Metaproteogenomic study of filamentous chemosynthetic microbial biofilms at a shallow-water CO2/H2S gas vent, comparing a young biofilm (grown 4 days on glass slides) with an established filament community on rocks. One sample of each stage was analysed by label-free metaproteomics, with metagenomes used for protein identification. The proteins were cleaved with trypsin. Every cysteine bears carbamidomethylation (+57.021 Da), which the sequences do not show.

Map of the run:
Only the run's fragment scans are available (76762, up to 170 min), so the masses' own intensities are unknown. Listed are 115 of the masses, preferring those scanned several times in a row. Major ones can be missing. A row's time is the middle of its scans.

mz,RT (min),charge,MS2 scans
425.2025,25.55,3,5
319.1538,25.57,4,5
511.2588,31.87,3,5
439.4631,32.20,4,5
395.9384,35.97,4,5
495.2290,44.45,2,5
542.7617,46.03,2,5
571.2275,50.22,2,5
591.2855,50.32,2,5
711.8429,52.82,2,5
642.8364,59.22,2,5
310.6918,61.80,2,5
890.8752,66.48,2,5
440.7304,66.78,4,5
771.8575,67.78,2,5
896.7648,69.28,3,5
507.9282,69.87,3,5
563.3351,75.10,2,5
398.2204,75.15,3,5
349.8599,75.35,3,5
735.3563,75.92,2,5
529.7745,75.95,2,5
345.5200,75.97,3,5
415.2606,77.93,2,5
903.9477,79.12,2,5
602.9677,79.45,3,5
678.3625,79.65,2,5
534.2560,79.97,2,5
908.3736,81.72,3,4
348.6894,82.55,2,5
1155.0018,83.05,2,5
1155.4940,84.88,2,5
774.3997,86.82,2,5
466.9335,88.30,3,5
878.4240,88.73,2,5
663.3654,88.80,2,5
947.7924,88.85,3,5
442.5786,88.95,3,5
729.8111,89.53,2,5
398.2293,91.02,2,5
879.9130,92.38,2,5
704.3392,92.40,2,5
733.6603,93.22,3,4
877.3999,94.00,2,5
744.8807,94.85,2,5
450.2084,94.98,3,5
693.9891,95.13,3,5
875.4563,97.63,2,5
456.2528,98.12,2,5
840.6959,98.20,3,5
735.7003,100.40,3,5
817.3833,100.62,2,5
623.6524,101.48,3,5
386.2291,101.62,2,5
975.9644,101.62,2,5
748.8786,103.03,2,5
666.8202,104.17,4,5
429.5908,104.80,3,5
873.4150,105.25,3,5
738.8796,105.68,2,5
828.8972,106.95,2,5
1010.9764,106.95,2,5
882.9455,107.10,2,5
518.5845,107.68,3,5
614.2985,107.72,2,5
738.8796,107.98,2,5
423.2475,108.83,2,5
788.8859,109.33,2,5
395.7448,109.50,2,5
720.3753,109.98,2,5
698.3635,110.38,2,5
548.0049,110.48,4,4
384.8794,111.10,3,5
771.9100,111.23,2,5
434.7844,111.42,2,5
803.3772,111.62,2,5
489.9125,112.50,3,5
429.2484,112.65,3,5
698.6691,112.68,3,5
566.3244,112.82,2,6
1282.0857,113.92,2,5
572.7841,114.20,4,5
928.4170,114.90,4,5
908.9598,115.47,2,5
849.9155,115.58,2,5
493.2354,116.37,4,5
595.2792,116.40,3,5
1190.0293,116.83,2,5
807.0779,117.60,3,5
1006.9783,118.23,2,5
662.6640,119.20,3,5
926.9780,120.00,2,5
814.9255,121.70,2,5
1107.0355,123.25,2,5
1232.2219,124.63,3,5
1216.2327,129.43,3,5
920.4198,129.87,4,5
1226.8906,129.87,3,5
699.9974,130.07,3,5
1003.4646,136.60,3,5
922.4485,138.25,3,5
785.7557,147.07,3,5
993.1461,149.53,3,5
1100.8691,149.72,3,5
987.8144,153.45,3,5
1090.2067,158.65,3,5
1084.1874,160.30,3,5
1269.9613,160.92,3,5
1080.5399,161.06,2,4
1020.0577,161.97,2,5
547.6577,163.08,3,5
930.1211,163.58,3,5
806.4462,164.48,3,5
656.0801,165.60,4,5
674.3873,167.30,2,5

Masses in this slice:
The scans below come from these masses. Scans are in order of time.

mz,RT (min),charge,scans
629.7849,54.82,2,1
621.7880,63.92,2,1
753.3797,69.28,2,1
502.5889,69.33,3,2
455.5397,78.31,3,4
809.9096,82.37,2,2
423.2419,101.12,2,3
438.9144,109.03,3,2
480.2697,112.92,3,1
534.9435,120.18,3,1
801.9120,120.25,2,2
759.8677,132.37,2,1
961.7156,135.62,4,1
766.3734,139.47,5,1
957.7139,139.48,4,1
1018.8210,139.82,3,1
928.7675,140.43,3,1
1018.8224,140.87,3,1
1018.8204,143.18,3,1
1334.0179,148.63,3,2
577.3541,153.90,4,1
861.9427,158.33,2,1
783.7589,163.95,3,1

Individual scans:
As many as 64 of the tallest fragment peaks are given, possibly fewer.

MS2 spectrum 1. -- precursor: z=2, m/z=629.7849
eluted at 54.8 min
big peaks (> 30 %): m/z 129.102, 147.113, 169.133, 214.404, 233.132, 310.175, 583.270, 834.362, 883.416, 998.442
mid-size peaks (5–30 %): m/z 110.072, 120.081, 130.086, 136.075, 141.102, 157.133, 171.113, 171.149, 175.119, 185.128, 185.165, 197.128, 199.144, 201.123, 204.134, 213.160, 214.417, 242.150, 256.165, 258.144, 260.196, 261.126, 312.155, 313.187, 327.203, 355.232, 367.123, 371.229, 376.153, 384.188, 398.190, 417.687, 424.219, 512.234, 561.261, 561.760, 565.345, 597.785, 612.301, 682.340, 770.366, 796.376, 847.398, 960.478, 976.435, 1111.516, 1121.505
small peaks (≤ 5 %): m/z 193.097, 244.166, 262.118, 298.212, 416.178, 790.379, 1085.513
Candidate peptides:
1. M[Oxidation]LDSNVASDYK - 0.99
Peak labels: 233.132 -> a2, 998.442 -> y9, 129.102 -> y1-H2O, 834.362 -> b8, 310.175 -> y2, 147.113 -> y1, 883.416 -> y8, 583.270 -> y5, 136.075 -> immonium Y, 512.234 -> y4, 261.126 -> b2, 770.366 -> b8-CH4SO, 597.785 -> p-CH4SO²⁺, 130.086 -> y1-NH3, 376.153 -> b3, 682.340 -> y6, 171.113 -> int(VA), 197.128 -> b2-CH4SO, 258.144 -> int(VAS), 312.155 -> b3-CH4SO, 796.376 -> y7, 1111.516 -> y10, 612.301 -> b6-CH4SO, 416.178 -> int(DSNV)

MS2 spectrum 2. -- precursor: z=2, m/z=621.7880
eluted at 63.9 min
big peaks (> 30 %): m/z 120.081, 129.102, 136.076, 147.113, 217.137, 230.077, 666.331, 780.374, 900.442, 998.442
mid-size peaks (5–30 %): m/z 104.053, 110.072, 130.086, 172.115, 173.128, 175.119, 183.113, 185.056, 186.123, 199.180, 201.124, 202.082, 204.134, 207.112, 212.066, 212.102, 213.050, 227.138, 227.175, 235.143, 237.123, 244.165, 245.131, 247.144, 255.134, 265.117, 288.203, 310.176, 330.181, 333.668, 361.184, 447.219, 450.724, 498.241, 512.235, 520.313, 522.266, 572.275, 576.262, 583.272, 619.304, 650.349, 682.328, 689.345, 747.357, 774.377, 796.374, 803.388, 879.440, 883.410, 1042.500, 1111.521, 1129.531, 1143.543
Relative to scan 1, this peptide measures about 15.99 Da lighter. Recurring here: that scan's y1, y2, y4, y5, y7, y8, y9 and y10. Moved by the same mass: that scan's b2 to 245.131.
Candidate peptides:
1. MLDSNVASDYK - 0.99
Peak labels: 217.137 -> a2, 136.076 -> immonium Y, 998.442 -> y9, 129.102 -> y1-H2O, 147.113 -> y1, 310.176 -> y2, 883.410 -> y8, 583.272 -> y5, 130.086 -> y1-NH3, 512.235 -> y4, 104.053 -> immonium M, 796.374 -> y7, 1111.521 -> y10, 245.131 -> b2

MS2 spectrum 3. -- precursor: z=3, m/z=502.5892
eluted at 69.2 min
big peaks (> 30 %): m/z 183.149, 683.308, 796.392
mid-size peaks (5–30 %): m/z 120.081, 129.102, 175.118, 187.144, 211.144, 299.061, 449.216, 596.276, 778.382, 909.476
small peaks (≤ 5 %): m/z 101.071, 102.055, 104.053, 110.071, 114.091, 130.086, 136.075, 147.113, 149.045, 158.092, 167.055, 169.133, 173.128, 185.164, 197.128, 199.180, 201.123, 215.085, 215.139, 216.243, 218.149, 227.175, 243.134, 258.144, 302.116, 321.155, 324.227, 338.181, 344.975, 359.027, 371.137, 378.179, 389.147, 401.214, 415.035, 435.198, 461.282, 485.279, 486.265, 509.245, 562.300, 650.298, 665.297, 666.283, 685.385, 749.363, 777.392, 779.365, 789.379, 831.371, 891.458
Candidate peptides:
1. ISKEDEELIACAK - 0.90
Peak labels: 129.102 -> y1-H2O, 449.216 -> y4, 147.113 -> y1, 201.123 -> b2, 562.300 -> y5, 130.086 -> y1-NH3, 378.179 -> y3, 173.128 -> a2, 218.149 -> y2, 831.371 -> b7, 102.055 -> immonium E

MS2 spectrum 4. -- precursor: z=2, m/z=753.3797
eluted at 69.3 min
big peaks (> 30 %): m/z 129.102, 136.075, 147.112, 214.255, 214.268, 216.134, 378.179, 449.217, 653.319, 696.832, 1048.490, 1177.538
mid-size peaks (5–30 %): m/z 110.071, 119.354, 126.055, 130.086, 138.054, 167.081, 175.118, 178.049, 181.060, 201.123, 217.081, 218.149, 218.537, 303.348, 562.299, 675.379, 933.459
Same neutral mass as scan 3, at another charge and at about the same time. The peaks in common include scan 3's b2, y1, y2, y3, y4 and y5.
Candidate peptides:
1. ISKEDEELIACAK - 0.99
Peak labels: 129.102 -> y1-H2O, 653.319 -> y11²⁺, 1048.490 -> y9, 449.217 -> y4, 1177.538 -> y10, 216.134 -> int(SK), 147.112 -> y1, 696.832 -> y12²⁺, 378.179 -> y3, 201.123 -> b2, 218.149 -> y2, 562.299 -> y5, 130.086 -> y1-NH3, 675.379 -> y6, 933.459 -> y8

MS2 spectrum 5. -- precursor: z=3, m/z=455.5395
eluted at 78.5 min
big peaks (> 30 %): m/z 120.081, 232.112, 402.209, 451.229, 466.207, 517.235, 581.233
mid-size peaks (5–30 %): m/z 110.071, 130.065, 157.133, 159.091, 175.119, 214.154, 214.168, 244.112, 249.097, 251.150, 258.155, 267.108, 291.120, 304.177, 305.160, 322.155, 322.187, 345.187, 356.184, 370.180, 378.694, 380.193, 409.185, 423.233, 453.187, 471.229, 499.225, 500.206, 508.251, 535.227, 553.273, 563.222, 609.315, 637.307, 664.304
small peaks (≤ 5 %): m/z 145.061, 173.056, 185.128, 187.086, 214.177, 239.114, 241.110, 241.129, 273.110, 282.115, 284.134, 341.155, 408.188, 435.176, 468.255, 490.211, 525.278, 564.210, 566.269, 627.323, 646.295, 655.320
Candidate peptides: unidentified

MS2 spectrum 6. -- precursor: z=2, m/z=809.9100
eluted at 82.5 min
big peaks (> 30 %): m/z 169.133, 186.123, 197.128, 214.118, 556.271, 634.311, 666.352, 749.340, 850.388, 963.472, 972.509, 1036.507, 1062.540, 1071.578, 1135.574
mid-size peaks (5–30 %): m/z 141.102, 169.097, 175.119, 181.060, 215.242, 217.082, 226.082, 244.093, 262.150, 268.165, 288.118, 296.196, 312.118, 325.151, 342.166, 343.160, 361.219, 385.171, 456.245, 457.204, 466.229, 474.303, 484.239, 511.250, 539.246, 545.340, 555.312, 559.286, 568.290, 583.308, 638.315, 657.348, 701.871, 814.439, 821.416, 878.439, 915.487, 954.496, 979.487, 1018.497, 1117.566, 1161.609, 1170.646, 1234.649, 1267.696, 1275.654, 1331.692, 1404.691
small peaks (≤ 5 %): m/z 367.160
Candidate peptides:
1. TDAPVVGTGM[Oxidation]EAIVSR - 0.99
Peak labels: 1036.507 -> y10, 972.509 -> y10-CH4SO, 1135.574 -> y11, 666.352 -> y13²⁺, 1071.578 -> y11-CH4SO, 217.082 -> b2, 484.239 -> b5, 175.119 -> y1, 878.439 -> y8, 296.196 -> int(PVV), 385.171 -> b4, 288.118 -> b3, 361.219 -> y3, 979.487 -> y9, 814.439 -> y8-CH4SO, 268.165 -> int(APV), 262.150 -> y2, 568.290 -> y11²⁺, 657.348 -> y6-NH3, 1331.692 -> y13, 915.487 -> y9-CH4SO, 456.245 -> a5, 1018.497 -> y10-H2O, 559.286 -> y11-H2O²⁺, 1267.696 -> y13-CH4SO, 1234.649 -> y12, 545.340 -> y5, 1170.646 -> y12-CH4SO, 701.871 -> y14²⁺, 821.416 -> y7, 1117.566 -> y11-H2O, 555.312 -> a6, 583.308 -> b6, 466.229 -> b5-H2O, 474.303 -> y4, 367.160 -> b4-H2O

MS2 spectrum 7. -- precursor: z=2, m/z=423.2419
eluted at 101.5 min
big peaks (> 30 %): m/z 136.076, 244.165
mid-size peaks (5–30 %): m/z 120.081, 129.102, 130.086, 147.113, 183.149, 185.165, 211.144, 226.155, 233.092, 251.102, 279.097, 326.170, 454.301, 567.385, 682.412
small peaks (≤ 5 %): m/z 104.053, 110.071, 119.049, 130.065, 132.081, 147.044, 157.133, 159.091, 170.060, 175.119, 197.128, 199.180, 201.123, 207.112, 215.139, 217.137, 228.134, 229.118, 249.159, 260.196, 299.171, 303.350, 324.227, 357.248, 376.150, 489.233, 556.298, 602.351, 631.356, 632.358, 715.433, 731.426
Candidate peptides:
1. YDIPIPK - 0.55
2. YDLPIPK - 0.45
I/L variants: identical fragment masses.
Peak labels for the leading candidate: 244.165 -> y2, 136.076 -> immonium Y, 279.097 -> b2, 454.301 -> y4, 251.102 -> a2, 147.113 -> y1, 567.385 -> y5, 226.155 -> y2-H2O, 183.149 -> int(IP-CO), 129.102 -> y1-H2O, 682.412 -> y6, 211.144 -> int(IP), 326.170 -> int(DIP), 130.086 -> y1-NH3, 201.123 -> int(DI-CO), 357.248 -> y3, 489.233 -> b4, 229.118 -> int(DI), 324.227 -> int(IPI)

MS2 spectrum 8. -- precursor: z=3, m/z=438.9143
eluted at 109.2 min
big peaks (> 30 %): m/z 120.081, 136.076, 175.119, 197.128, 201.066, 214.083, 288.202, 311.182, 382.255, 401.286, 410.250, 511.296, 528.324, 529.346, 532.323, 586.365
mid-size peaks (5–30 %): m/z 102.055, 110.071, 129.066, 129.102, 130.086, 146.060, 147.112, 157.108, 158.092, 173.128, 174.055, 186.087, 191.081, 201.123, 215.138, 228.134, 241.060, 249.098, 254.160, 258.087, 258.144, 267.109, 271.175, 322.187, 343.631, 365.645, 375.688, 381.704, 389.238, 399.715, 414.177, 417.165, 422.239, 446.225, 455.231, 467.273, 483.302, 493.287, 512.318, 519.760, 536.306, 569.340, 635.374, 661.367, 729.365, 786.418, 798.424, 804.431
Candidate peptides: unidentified

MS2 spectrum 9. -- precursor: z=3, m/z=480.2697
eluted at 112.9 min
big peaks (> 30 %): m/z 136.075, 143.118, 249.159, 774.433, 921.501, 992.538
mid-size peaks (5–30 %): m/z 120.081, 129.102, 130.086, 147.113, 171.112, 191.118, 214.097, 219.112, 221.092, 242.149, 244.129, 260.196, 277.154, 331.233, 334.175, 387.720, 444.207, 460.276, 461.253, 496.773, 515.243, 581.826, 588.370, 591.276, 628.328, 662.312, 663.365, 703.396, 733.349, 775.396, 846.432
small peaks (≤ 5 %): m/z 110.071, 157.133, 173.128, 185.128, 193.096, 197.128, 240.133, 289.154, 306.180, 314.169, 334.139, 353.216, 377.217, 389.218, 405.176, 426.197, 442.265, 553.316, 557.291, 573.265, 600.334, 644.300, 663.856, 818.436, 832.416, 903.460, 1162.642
Candidate peptides:
1. IYGIAFADKEALK - 0.99
Peak labels: 136.075 -> immonium Y, 143.118 -> int(GI-CO), 249.159 -> a2, 774.433 -> y7, 992.538 -> y9, 921.501 -> y8, 171.112 -> int(GI), 147.113 -> y1, 120.081 -> immonium F, 129.102 -> y1-H2O, 496.773 -> y9²⁺, 242.149 -> int(GIA), 191.118 -> int(AF-CO), 221.092 -> int(YG), 588.370 -> y5, 334.175 -> b3, 130.086 -> y1-NH3, 703.396 -> y6, 461.253 -> y8²⁺, 581.826 -> y11²⁺, 219.112 -> int(AF), 331.233 -> y3, 460.276 -> y4, 277.154 -> b2, 260.196 -> y2, 244.129 -> int(DK), 444.207 -> int(ADKE), 387.720 -> y7²⁺, 442.265 -> y4-H2O, 157.133 -> int(IA-CO), 1162.642 -> y11, 193.096 -> int(YG-CO), 405.176 -> int(AFAD), 306.180 -> a3, 553.316 -> y10²⁺, 334.139 -> int(FAD), 185.128 -> int(IA), 314.169 -> int(EAL), 389.218 -> int(GIAF)

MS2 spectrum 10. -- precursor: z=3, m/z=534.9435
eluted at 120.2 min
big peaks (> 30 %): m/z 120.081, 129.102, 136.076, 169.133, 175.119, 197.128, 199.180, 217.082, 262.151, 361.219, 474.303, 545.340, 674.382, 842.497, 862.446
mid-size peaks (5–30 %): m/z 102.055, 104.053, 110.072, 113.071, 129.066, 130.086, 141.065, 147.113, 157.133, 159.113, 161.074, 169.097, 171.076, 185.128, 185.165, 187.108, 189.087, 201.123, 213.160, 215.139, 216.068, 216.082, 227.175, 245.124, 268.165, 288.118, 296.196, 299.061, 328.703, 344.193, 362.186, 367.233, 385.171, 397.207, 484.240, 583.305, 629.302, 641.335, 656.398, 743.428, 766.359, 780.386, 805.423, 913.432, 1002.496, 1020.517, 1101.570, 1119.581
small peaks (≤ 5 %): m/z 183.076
Relative to scan 6, the neutral mass is about 16.00 Da lighter. Shared peaks include that scan's b4, b5, b6, y1, y2, y3, y4 and y5. Moved by the same mass: scan 6's y7 to 805.423, y8 to 862.446, y10 to 1020.517, y11 to 1119.581.
Candidate peptides:
1. TDAPVVGTGMEAIVSR - 0.99
Peak labels: 545.340 -> y5, 674.382 -> y6, 217.082 -> b2, 474.303 -> y4, 361.219 -> y3, 197.128 -> int(PV), 175.119 -> y1, 169.133 -> int(PV-CO), 862.446 -> y8, 262.151 -> y2, 189.087 -> a2, 484.240 -> b5, 1020.517 -> y10, 104.053 -> immonium M, 805.423 -> y7, 268.165 -> int(APV), 296.196 -> int(PVV), 157.133 -> int(AI-CO), 185.165 -> int(IV-CO), 288.118 -> b3, 102.055 -> immonium E, 1002.496 -> y10-H2O, 185.128 -> int(AI), 1119.581 -> y11, 169.097 -> int(AP), 245.124 -> y2-NH3, 780.386 -> b9-H2O, 583.305 -> b6, 213.160 -> int(IV), 385.171 -> b4, 344.193 -> y3-NH3, 187.108 -> int(VS), 1101.570 -> y11-H2O, 367.233 -> int(APVV), 159.113 -> int(VS-CO)

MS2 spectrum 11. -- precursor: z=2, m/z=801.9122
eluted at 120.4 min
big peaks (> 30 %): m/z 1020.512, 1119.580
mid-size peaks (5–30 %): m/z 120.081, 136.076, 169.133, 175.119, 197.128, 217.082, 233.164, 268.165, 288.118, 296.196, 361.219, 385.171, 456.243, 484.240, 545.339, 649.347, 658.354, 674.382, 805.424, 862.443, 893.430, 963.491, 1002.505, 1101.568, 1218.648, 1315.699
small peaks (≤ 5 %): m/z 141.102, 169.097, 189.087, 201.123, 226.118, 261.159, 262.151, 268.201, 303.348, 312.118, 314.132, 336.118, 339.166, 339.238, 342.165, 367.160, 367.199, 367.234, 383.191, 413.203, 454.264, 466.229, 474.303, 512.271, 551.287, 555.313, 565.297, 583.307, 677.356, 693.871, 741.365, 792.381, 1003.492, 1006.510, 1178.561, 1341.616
The same neutral mass as scan 10, in a different charge state and at about the same time. The peaks in common include that scan's y3, y4, y5, y6, y7, y8, y10 and y11.
Candidate peptides:
1. TDAPVVGTGMEAIVSR - 0.99
Peak labels: 1020.512 -> y10, 1119.580 -> y11, 197.128 -> int(PV), 169.133 -> int(PV-CO), 862.443 -> y8, 963.491 -> y9, 217.082 -> b2, 658.354 -> y13²⁺, 1315.699 -> y13, 484.240 -> b5, 385.171 -> b4, 1218.648 -> y12, 288.118 -> b3, 296.196 -> int(PVV), 361.219 -> y3, 545.339 -> y5, 1101.568 -> y11-H2O, 268.165 -> int(APV), 1002.505 -> y10-H2O, 805.424 -> y7, 456.243 -> a5, 175.119 -> y1, 649.347 -> y13-H2O²⁺, 674.382 -> y6, 262.151 -> y2, 474.303 -> y4, 169.097 -> int(AP), 583.307 -> b6, 383.191 -> int(DAPV), 466.229 -> b5-H2O, 555.313 -> a6, 1003.492 -> y10-NH3, 367.160 -> b4-H2O, 189.087 -> a2, 551.287 -> y11-H2O²⁺, 693.871 -> y14²⁺, 367.234 -> int(APVV), 141.102 -> int(AP-CO), 454.264 -> int(PVVGT), 565.297 -> b6-H2O

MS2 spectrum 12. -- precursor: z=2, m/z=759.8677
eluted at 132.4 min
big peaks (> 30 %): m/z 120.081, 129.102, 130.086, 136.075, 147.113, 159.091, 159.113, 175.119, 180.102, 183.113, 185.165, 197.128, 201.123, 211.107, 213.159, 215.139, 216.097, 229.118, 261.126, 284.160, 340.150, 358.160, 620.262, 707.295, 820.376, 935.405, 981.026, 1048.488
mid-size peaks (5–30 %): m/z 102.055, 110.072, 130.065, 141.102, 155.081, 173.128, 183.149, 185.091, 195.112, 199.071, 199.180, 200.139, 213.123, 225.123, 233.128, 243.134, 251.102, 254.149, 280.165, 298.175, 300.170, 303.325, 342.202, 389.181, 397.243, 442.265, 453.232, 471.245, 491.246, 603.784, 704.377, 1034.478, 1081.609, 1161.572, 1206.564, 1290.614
Candidate peptides: not identified

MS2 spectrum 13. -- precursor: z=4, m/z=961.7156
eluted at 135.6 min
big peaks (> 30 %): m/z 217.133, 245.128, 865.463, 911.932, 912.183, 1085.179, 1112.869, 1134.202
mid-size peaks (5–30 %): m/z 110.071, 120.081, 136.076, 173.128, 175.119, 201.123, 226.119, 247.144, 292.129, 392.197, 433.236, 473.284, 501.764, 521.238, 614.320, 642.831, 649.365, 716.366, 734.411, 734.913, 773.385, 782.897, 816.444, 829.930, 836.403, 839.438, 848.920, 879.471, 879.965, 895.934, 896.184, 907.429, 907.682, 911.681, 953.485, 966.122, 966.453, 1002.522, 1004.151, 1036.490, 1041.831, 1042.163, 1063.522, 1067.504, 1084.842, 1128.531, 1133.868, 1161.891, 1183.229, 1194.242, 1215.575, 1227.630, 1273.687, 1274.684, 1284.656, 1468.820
Candidate peptides:
1. LSPFFENLNFERDDNTM[Oxidation]VINFGPQHPSAHGQLR - 0.90
Peak labels: 865.463 -> y8, 912.183 -> y31⁴⁺ iso2, 911.932 -> y31⁴⁺ iso1, 1085.179 -> y28³⁺ iso1, 1042.163 -> y27³⁺ iso1, 773.385 -> y14²⁺, 966.453 -> y25³⁺ iso1, 120.081 -> immonium F, 829.930 -> y15²⁺, 173.128 -> a2, 716.366 -> y13²⁺, 642.831 -> y12²⁺, 175.119 -> y1, 201.123 -> b2, 1133.868 -> y29³⁺, 392.197 -> int(PFF), 911.681 -> y31⁴⁺, 110.071 -> immonium H, 614.320 -> y11²⁺, 521.238 -> int(PFFE), 1284.656 -> y12, 879.965 -> y16²⁺ iso1, 1227.630 -> y11, 501.764 -> y9²⁺, 1002.522 -> y9, 1041.831 -> y27³⁺, 966.122 -> y25³⁺, 1084.842 -> y28³⁺, 433.236 -> y8²⁺, 879.471 -> y16²⁺, 473.284 -> y4

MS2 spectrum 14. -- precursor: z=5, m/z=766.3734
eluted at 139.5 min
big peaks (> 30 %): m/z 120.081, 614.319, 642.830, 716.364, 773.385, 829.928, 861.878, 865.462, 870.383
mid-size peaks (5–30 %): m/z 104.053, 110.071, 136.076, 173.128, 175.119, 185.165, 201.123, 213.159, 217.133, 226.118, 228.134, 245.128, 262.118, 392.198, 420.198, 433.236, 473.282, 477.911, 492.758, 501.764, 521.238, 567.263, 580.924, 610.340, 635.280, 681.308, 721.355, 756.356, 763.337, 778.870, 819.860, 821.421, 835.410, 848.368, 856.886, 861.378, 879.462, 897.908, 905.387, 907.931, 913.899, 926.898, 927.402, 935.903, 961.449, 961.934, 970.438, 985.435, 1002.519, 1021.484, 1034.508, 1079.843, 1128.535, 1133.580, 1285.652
Compared with scan 13, the neutral mass is about 16.00 Da lighter. Recurring here: that scan's y9, y9²⁺, y11²⁺, y12²⁺, y13²⁺, y14²⁺, y15²⁺ and y16²⁺. Moved by the same mass, divided by the ion's charge: scan 13's y29³⁺ to 1128.535.
Candidate peptides:
1. LSPFFENLNFERDDNTMVINFGPQHPSAHGQLR - 0.99
Peak labels: 865.462 -> y8, 773.385 -> y14²⁺, 642.830 -> y12²⁺, 716.364 -> y13²⁺, 829.928 -> y15²⁺, 614.319 -> y11²⁺, 120.081 -> immonium F, 217.133 -> int(PF-CO), 879.462 -> y16²⁺, 245.128 -> int(PF), 173.128 -> a2, 201.123 -> b2, 501.764 -> y9²⁺, 1002.519 -> y9, 104.053 -> immonium M, 821.421 -> y15-NH3²⁺, 228.134 -> int(NL), 392.198 -> int(PFF), 185.165 -> int(VI-CO), 175.119 -> y1, 420.198 -> int(GPQH), 521.238 -> int(PFFE), 473.282 -> y4, 433.236 -> y8²⁺, 477.911 -> y13³⁺, 110.071 -> immonium H, 970.438 -> b16²⁺, 721.355 -> b6, 610.340 -> y5, 961.934 -> b16-NH3²⁺, 213.159 -> int(VI), 635.280 -> int(PFFEN), 226.118 -> int(PQ), 1128.535 -> y29³⁺, 262.118 -> int(NF), 492.758 -> y9-H2O²⁺

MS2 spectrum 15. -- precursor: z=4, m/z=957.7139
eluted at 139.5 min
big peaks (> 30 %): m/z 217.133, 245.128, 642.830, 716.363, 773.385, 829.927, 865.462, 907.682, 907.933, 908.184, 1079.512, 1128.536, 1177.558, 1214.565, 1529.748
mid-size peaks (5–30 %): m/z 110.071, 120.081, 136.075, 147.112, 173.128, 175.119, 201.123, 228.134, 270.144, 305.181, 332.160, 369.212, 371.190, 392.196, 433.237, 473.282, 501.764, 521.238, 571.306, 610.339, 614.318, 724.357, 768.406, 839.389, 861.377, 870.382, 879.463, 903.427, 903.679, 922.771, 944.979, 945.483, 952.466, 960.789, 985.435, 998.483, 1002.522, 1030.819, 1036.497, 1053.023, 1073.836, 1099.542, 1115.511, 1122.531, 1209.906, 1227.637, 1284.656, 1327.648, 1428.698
The same neutral mass as scan 14, in a different charge state and at about the same time. Shared peaks include that scan's y9²⁺, y11²⁺, y12²⁺, y13²⁺, y14²⁺, y15²⁺, y16²⁺ and y29³⁺.
Candidate peptides:
1. LSPFFENLNFERDDNTMVINFGPQHPSAHGQLR - 0.99
Peak labels: 865.462 -> y8, 908.184 -> y31⁴⁺ iso2, 1128.536 -> y29³⁺, 907.933 -> y31⁴⁺ iso1, 217.133 -> int(PF-CO), 245.128 -> int(PF), 907.682 -> y31⁴⁺, 829.927 -> y15²⁺, 773.385 -> y14²⁺, 1177.558 -> y30³⁺, 642.830 -> y12²⁺, 716.363 -> y13²⁺, 1079.512 -> y28³⁺, 614.318 -> y11²⁺, 173.128 -> a2, 1036.497 -> y27³⁺, 960.789 -> y25³⁺, 201.123 -> b2, 879.463 -> y16²⁺, 120.081 -> immonium F, 1284.656 -> y12, 945.483 -> y17²⁺ iso1, 1209.906 -> y31³⁺, 501.764 -> y9²⁺, 392.196 -> int(PFF), 1227.637 -> y11, 1002.522 -> y9, 944.979 -> y17²⁺, 521.238 -> int(PFFE), 433.237 -> y8²⁺, 110.071 -> immonium H, 998.483 -> y26³⁺, 922.771 -> y24³⁺, 175.119 -> y1, 332.160 -> int(SPF), 473.282 -> y4, 610.339 -> y5, 768.406 -> y7, 228.134 -> int(NL)

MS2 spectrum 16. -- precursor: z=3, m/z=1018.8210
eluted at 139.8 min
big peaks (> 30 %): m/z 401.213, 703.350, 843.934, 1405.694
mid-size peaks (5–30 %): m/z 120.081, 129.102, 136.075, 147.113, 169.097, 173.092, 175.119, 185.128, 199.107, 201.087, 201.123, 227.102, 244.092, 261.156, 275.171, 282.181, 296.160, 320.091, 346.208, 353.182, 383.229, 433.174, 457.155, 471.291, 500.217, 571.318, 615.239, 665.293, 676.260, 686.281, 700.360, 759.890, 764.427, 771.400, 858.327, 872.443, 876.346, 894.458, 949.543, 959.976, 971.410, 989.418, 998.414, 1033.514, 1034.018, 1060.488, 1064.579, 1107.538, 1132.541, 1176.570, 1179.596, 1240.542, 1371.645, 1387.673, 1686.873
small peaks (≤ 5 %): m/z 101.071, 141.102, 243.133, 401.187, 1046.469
Candidate peptides:
1. EALGM[Oxidation]DAGDIFMTPALPEDN[Deamidated]GKGFTLAQK - 0.99
Peak labels: 1405.694 -> y13, 703.350 -> y13²⁺, 843.934 -> y16²⁺, 949.543 -> y9, 120.081 -> immonium F, 169.097 -> int(PA), 1686.873 -> y16, 129.102 -> y1-H2O, 147.113 -> y1, 1064.579 -> y10, 201.087 -> b2, 353.182 -> b4-H2O, 989.418 -> b10, 615.239 -> b6-H2O, 1034.018 -> y19²⁺ iso1, 894.458 -> y17²⁺, 500.217 -> b5-H2O, 173.092 -> a2, 282.181 -> int(PAL), 686.281 -> b7-H2O, 320.091 -> int(GM[Oxidation]D), 433.174 -> int(LGM[Oxidation]D), 1387.673 -> y13-H2O, 1033.514 -> y19²⁺, 876.346 -> b9, 759.890 -> y14²⁺, 199.107 -> int(TP), 764.427 -> y7, 971.410 -> b10-H2O, 227.102 -> int(PE), 185.128 -> int(AL), 275.171 -> y2, 244.092 -> int(DAG), 959.976 -> y18²⁺, 346.208 -> y3, 858.327 -> b9-H2O, 457.155 -> int(PEDN[Deamidated]), 1179.596 -> y11, 383.229 -> int(TPAL), 296.160 -> b3-H2O, 401.187 -> int(MTPA), 101.071 -> immonium Q, 141.102 -> int(PA-CO)

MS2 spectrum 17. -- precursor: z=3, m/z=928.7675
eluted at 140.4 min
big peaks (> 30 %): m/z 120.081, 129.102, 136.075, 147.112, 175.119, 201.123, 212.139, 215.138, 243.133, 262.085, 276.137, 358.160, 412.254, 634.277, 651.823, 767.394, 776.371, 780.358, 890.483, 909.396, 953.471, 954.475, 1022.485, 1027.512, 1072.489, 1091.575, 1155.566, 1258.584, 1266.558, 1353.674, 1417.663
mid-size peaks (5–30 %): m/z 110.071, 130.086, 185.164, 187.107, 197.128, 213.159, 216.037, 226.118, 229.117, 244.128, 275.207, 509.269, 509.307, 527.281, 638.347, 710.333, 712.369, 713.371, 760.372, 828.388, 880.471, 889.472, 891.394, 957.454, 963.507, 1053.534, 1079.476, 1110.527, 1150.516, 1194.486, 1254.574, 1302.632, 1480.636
Candidate peptides: unassigned

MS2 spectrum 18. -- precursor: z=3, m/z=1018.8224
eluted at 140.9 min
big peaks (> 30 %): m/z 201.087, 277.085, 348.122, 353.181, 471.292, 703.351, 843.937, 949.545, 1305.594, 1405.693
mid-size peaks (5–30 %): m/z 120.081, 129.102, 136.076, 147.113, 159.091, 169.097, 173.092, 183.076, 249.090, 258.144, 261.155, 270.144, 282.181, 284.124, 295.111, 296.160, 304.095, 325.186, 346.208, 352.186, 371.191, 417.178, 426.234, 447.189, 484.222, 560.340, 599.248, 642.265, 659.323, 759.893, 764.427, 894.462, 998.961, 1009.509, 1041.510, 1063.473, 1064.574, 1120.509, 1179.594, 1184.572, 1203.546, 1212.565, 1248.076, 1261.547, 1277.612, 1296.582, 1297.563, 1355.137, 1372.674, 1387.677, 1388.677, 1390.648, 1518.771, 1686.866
Same precursor as scan 16. A modification may sit on another residue here, which would move the fragments between the two sites. Recurring here: that scan's y10, y11, y13, y13²⁺, y14²⁺, y16, y16²⁺ and y17²⁺.
Candidate peptides:
1. EALGMDAGDIFM[Oxidation]TPALPEDN[Deamidated]GKGFTLAQK - 0.99
Peak labels: 1405.693 -> y13, 703.351 -> y13²⁺, 201.087 -> b2, 843.937 -> y16²⁺, 353.181 -> b4-H2O, 949.545 -> y9, 1686.866 -> y16, 1064.574 -> y10, 417.178 -> int(LGMD), 129.102 -> y1-H2O, 764.427 -> y7, 296.160 -> b3-H2O, 173.092 -> a2, 599.248 -> b6-H2O, 120.081 -> immonium F, 304.095 -> int(GMD), 282.181 -> int(PAL), 1041.510 -> y19²⁺, 147.113 -> y1, 249.090 -> int(M[Oxidation]T), 183.076 -> b2-H2O, 270.144 -> int(TPA), 894.462 -> y17²⁺, 169.097 -> int(PA), 759.893 -> y14²⁺, 1388.677 -> y13-NH3, 1179.594 -> y11, 560.340 -> y5, 371.191 -> b4, 484.222 -> b5-H2O, 295.111 -> int(FM[Oxidation]), 258.144 -> y2-NH3, 346.208 -> y3, 1387.677 -> y13-H2O, 1518.771 -> y14, 1390.648 -> b27²⁺, 1009.509 -> y19-CH4SO²⁺

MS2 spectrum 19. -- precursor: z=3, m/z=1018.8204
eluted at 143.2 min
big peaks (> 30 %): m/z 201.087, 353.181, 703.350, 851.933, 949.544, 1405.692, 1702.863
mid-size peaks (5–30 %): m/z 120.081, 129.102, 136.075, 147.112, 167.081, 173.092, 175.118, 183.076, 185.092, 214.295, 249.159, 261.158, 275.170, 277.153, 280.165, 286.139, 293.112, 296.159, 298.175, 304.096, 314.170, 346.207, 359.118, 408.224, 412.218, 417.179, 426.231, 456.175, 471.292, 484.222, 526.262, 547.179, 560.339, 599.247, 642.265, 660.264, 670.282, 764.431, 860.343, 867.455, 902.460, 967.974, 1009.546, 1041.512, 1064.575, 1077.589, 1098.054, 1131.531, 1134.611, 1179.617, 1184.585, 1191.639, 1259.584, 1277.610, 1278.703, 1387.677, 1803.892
Same precursor as scan 16, but 3 min later. A modification may sit on another residue here, which would move the fragments between the two sites. The peaks in common include that scan's y1, y2, y3, y7, y9, y10, y13 and y13²⁺.
Candidate peptides:
1. EALGMDAGDIFMTP[Oxidation]ALPEDN[Deamidated]GKGFTLAQK - 0.99
Peak labels: 1405.692 -> y13, 851.933 -> y16²⁺, 703.350 -> y13²⁺, 201.087 -> b2, 949.544 -> y9, 1702.863 -> y16, 353.181 -> b4-H2O, 1064.575 -> y10, 296.159 -> b3-H2O, 902.460 -> y17²⁺, 417.179 -> int(LGMD), 129.102 -> y1-H2O, 173.092 -> a2, 120.081 -> immonium F, 1041.512 -> y19²⁺, 599.247 -> b6-H2O, 147.112 -> y1, 764.431 -> y7, 304.096 -> int(GMD), 183.076 -> b2-H2O, 185.092 -> int(P[Oxidation]A), 484.222 -> b5-H2O, 346.207 -> y3, 314.170 -> b3, 359.118 -> int(DAGD), 275.170 -> y2, 860.343 -> b9, 261.158 -> int(IF), 298.175 -> int(P[Oxidation]AL), 1387.677 -> y13-H2O, 286.139 -> int(GDI), 1098.054 -> y20²⁺, 560.339 -> y5, 1803.892 -> y17, 670.282 -> b7-H2O, 967.974 -> y18²⁺

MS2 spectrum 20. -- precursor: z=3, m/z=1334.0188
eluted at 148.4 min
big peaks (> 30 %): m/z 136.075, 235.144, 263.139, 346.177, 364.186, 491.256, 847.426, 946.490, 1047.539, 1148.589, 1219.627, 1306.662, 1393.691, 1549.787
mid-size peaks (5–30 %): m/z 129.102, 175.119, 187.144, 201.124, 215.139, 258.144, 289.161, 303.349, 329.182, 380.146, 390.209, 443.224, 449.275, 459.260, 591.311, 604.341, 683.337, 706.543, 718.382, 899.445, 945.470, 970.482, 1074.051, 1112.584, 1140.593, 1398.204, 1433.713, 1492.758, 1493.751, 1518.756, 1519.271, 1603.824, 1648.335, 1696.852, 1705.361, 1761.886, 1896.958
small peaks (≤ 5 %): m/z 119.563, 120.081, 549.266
Candidate peptides: no reliable match

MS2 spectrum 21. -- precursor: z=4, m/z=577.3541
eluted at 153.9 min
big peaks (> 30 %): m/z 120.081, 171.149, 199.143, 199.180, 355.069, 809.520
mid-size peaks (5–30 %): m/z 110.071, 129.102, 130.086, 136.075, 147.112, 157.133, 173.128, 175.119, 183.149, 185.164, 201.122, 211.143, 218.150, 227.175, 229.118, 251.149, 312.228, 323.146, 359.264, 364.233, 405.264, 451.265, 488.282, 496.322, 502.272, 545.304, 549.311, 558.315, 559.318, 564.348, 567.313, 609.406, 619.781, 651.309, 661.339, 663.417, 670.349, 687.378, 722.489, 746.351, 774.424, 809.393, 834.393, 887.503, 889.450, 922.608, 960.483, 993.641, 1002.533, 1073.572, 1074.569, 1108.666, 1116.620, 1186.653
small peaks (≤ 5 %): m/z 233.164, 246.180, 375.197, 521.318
Candidate peptides:
1. VVIIANHPLGALDALSLIHLVK - 0.99
Peak labels: 171.149 -> a2, 809.520 -> y7, 199.143 -> b2, 129.102 -> y1-H2O, 609.406 -> y5, 147.112 -> y1, 110.071 -> immonium H, 496.322 -> y4, 922.608 -> y8, 722.489 -> y6, 451.265 -> int(SLIH), 130.086 -> y1-NH3, 312.228 -> b3, 993.641 -> y9, 567.313 -> int(PLGALD), 364.233 -> int(LIH), 323.146 -> int(ANH), 1108.666 -> y10, 359.264 -> y3, 405.264 -> y7²⁺, 246.180 -> y2

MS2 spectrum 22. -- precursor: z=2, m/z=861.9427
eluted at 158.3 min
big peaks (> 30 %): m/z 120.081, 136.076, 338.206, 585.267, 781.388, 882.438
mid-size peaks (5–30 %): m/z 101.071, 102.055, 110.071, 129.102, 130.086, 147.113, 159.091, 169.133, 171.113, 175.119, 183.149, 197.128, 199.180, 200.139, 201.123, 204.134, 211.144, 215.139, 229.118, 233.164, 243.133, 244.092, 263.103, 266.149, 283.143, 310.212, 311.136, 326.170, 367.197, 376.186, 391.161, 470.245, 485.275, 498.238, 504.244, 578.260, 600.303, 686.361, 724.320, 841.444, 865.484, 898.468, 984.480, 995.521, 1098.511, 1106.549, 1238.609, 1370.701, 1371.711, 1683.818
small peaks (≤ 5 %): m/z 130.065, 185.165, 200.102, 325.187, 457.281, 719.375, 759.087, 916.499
Candidate peptides:
1. [Gln->pyro-Glu]-QLLFDQLTPVSMYGK - 0.99
Peak labels: 120.081 -> immonium F, 781.388 -> y7, 882.438 -> y8, 136.076 -> immonium Y, 338.206 -> b3, 585.267 -> y5, 367.197 -> y3, 204.134 -> y2, 995.521 -> y9, 376.186 -> int(LFD), 600.303 -> b5, 129.102 -> y1-H2O, 391.161 -> int(FDQ), 485.275 -> b4, 197.128 -> a2, 1238.609 -> y11, 498.238 -> y4, 147.113 -> y1, 130.086 -> y1-NH3, 841.444 -> b7, 263.103 -> int(FD), 244.092 -> int(DQ), 101.071 -> immonium Q, 504.244 -> int(LFDQ), 215.139 -> int(LT), 1106.549 -> y10-NH3, 310.212 -> a3, 578.260 -> int(PVSMY), 457.281 -> a4

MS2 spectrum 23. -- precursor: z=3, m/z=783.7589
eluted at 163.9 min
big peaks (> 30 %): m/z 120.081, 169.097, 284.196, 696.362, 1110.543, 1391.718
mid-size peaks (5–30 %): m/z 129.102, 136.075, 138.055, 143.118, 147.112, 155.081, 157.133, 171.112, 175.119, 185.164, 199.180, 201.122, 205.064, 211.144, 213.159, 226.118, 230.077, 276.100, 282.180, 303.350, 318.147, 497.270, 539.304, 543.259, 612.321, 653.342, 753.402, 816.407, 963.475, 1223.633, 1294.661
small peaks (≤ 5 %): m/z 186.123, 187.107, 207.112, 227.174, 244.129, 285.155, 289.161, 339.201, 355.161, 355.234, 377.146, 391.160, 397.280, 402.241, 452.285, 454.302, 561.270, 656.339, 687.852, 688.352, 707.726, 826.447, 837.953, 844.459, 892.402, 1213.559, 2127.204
Candidate peptides:
1. ATAM[Oxidation]GLLVAIPAIFFYNHLNR at M+1 - 0.50
2. ATAM[Oxidation]GLIVAIPAIFFYNHLNR at M+1 - 0.50
I/L variants: identical fragment masses.
Peak labels for the leading candidate: 1391.718 -> y11, 696.362 -> y11²⁺, 1110.543 -> y8, 120.081 -> immonium F, 169.097 -> int(PA), 284.196 -> int(GLL), 963.475 -> y7, 136.075 -> immonium Y, 226.118 -> b3-H2O, 282.180 -> int(AIP), 816.407 -> y6, 213.159 -> int(LV), 171.112 -> int(GL), 155.081 -> b2-H2O, 1294.661 -> y10, 175.119 -> y1, 653.342 -> y5, 318.147 -> int(M[Oxidation]GL), 185.164 -> int(LV-CO), 612.321 -> y9²⁺, 276.100 -> int(AM[Oxidation]G), 497.270 -> b6-CH4SO, 205.064 -> int(M[Oxidation]G), 211.144 -> int(IP), 539.304 -> y4, 143.118 -> int(GL-CO), 543.259 -> b6-H2O, 1223.633 -> y9, 199.180 -> int(LL-CO), 227.174 -> int(LL), 244.129 -> b3, 826.447 -> b9-H2O, 688.352 -> y11-NH3²⁺ iso1, 561.270 -> b6, 397.280 -> int(LLVA), 402.241 -> y3, 377.146 -> int(TAM[Oxidation]G), 289.161 -> y2, 844.459 -> b9, 391.160 -> b4, 656.339 -> b7-H2O, 687.852 -> y11-NH3²⁺, 837.953 -> y14²⁺

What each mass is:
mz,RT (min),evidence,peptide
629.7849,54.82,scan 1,M[Oxidation]LDSNVASDYK
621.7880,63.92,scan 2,MLDSNVASDYK
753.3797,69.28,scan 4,ISKEDEELIACAK
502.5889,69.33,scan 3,ISKEDEELIACAK
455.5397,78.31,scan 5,unknown
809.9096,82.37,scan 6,TDAPVVGTGM[Oxidation]EAIVSR
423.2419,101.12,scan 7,YDIPIPK (I or L uncertain)
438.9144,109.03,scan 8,unknown
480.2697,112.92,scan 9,IYGIAFADKEALK
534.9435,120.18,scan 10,TDAPVVGTGMEAIVSR
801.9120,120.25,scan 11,TDAPVVGTGMEAIVSR
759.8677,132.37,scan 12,unknown
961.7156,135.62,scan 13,LSPFFENLNFERDDNTM[Oxidation]VINFGPQHPSAHGQLR
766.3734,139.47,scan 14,LSPFFENLNFERDDNTMVINFGPQHPSAHGQLR
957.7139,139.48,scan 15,LSPFFENLNFERDDNTMVINFGPQHPSAHGQLR
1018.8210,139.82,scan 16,EALGM[Oxidation]DAGDIFMTPALPEDN[Deamidated]GKGFTLAQK
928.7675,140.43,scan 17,unknown
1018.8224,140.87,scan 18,EALGMDAGDIFM[Oxidation]TPALPEDN[Deamidated]GKGFTLAQK
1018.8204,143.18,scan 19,EALGMDAGDIFMTP[Oxidation]ALPEDN[Deamidated]GKGFTLAQK
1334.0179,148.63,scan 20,unknown
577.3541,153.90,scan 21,VVIIANHPLGALDALSLIHLVK
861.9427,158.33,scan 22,[Gln->pyro-Glu]-QLLFDQLTPVSMYGK
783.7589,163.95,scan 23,ATAM[Oxidation]GLLVAIPAIFFYNHLNR at M+1 (I or L uncertain)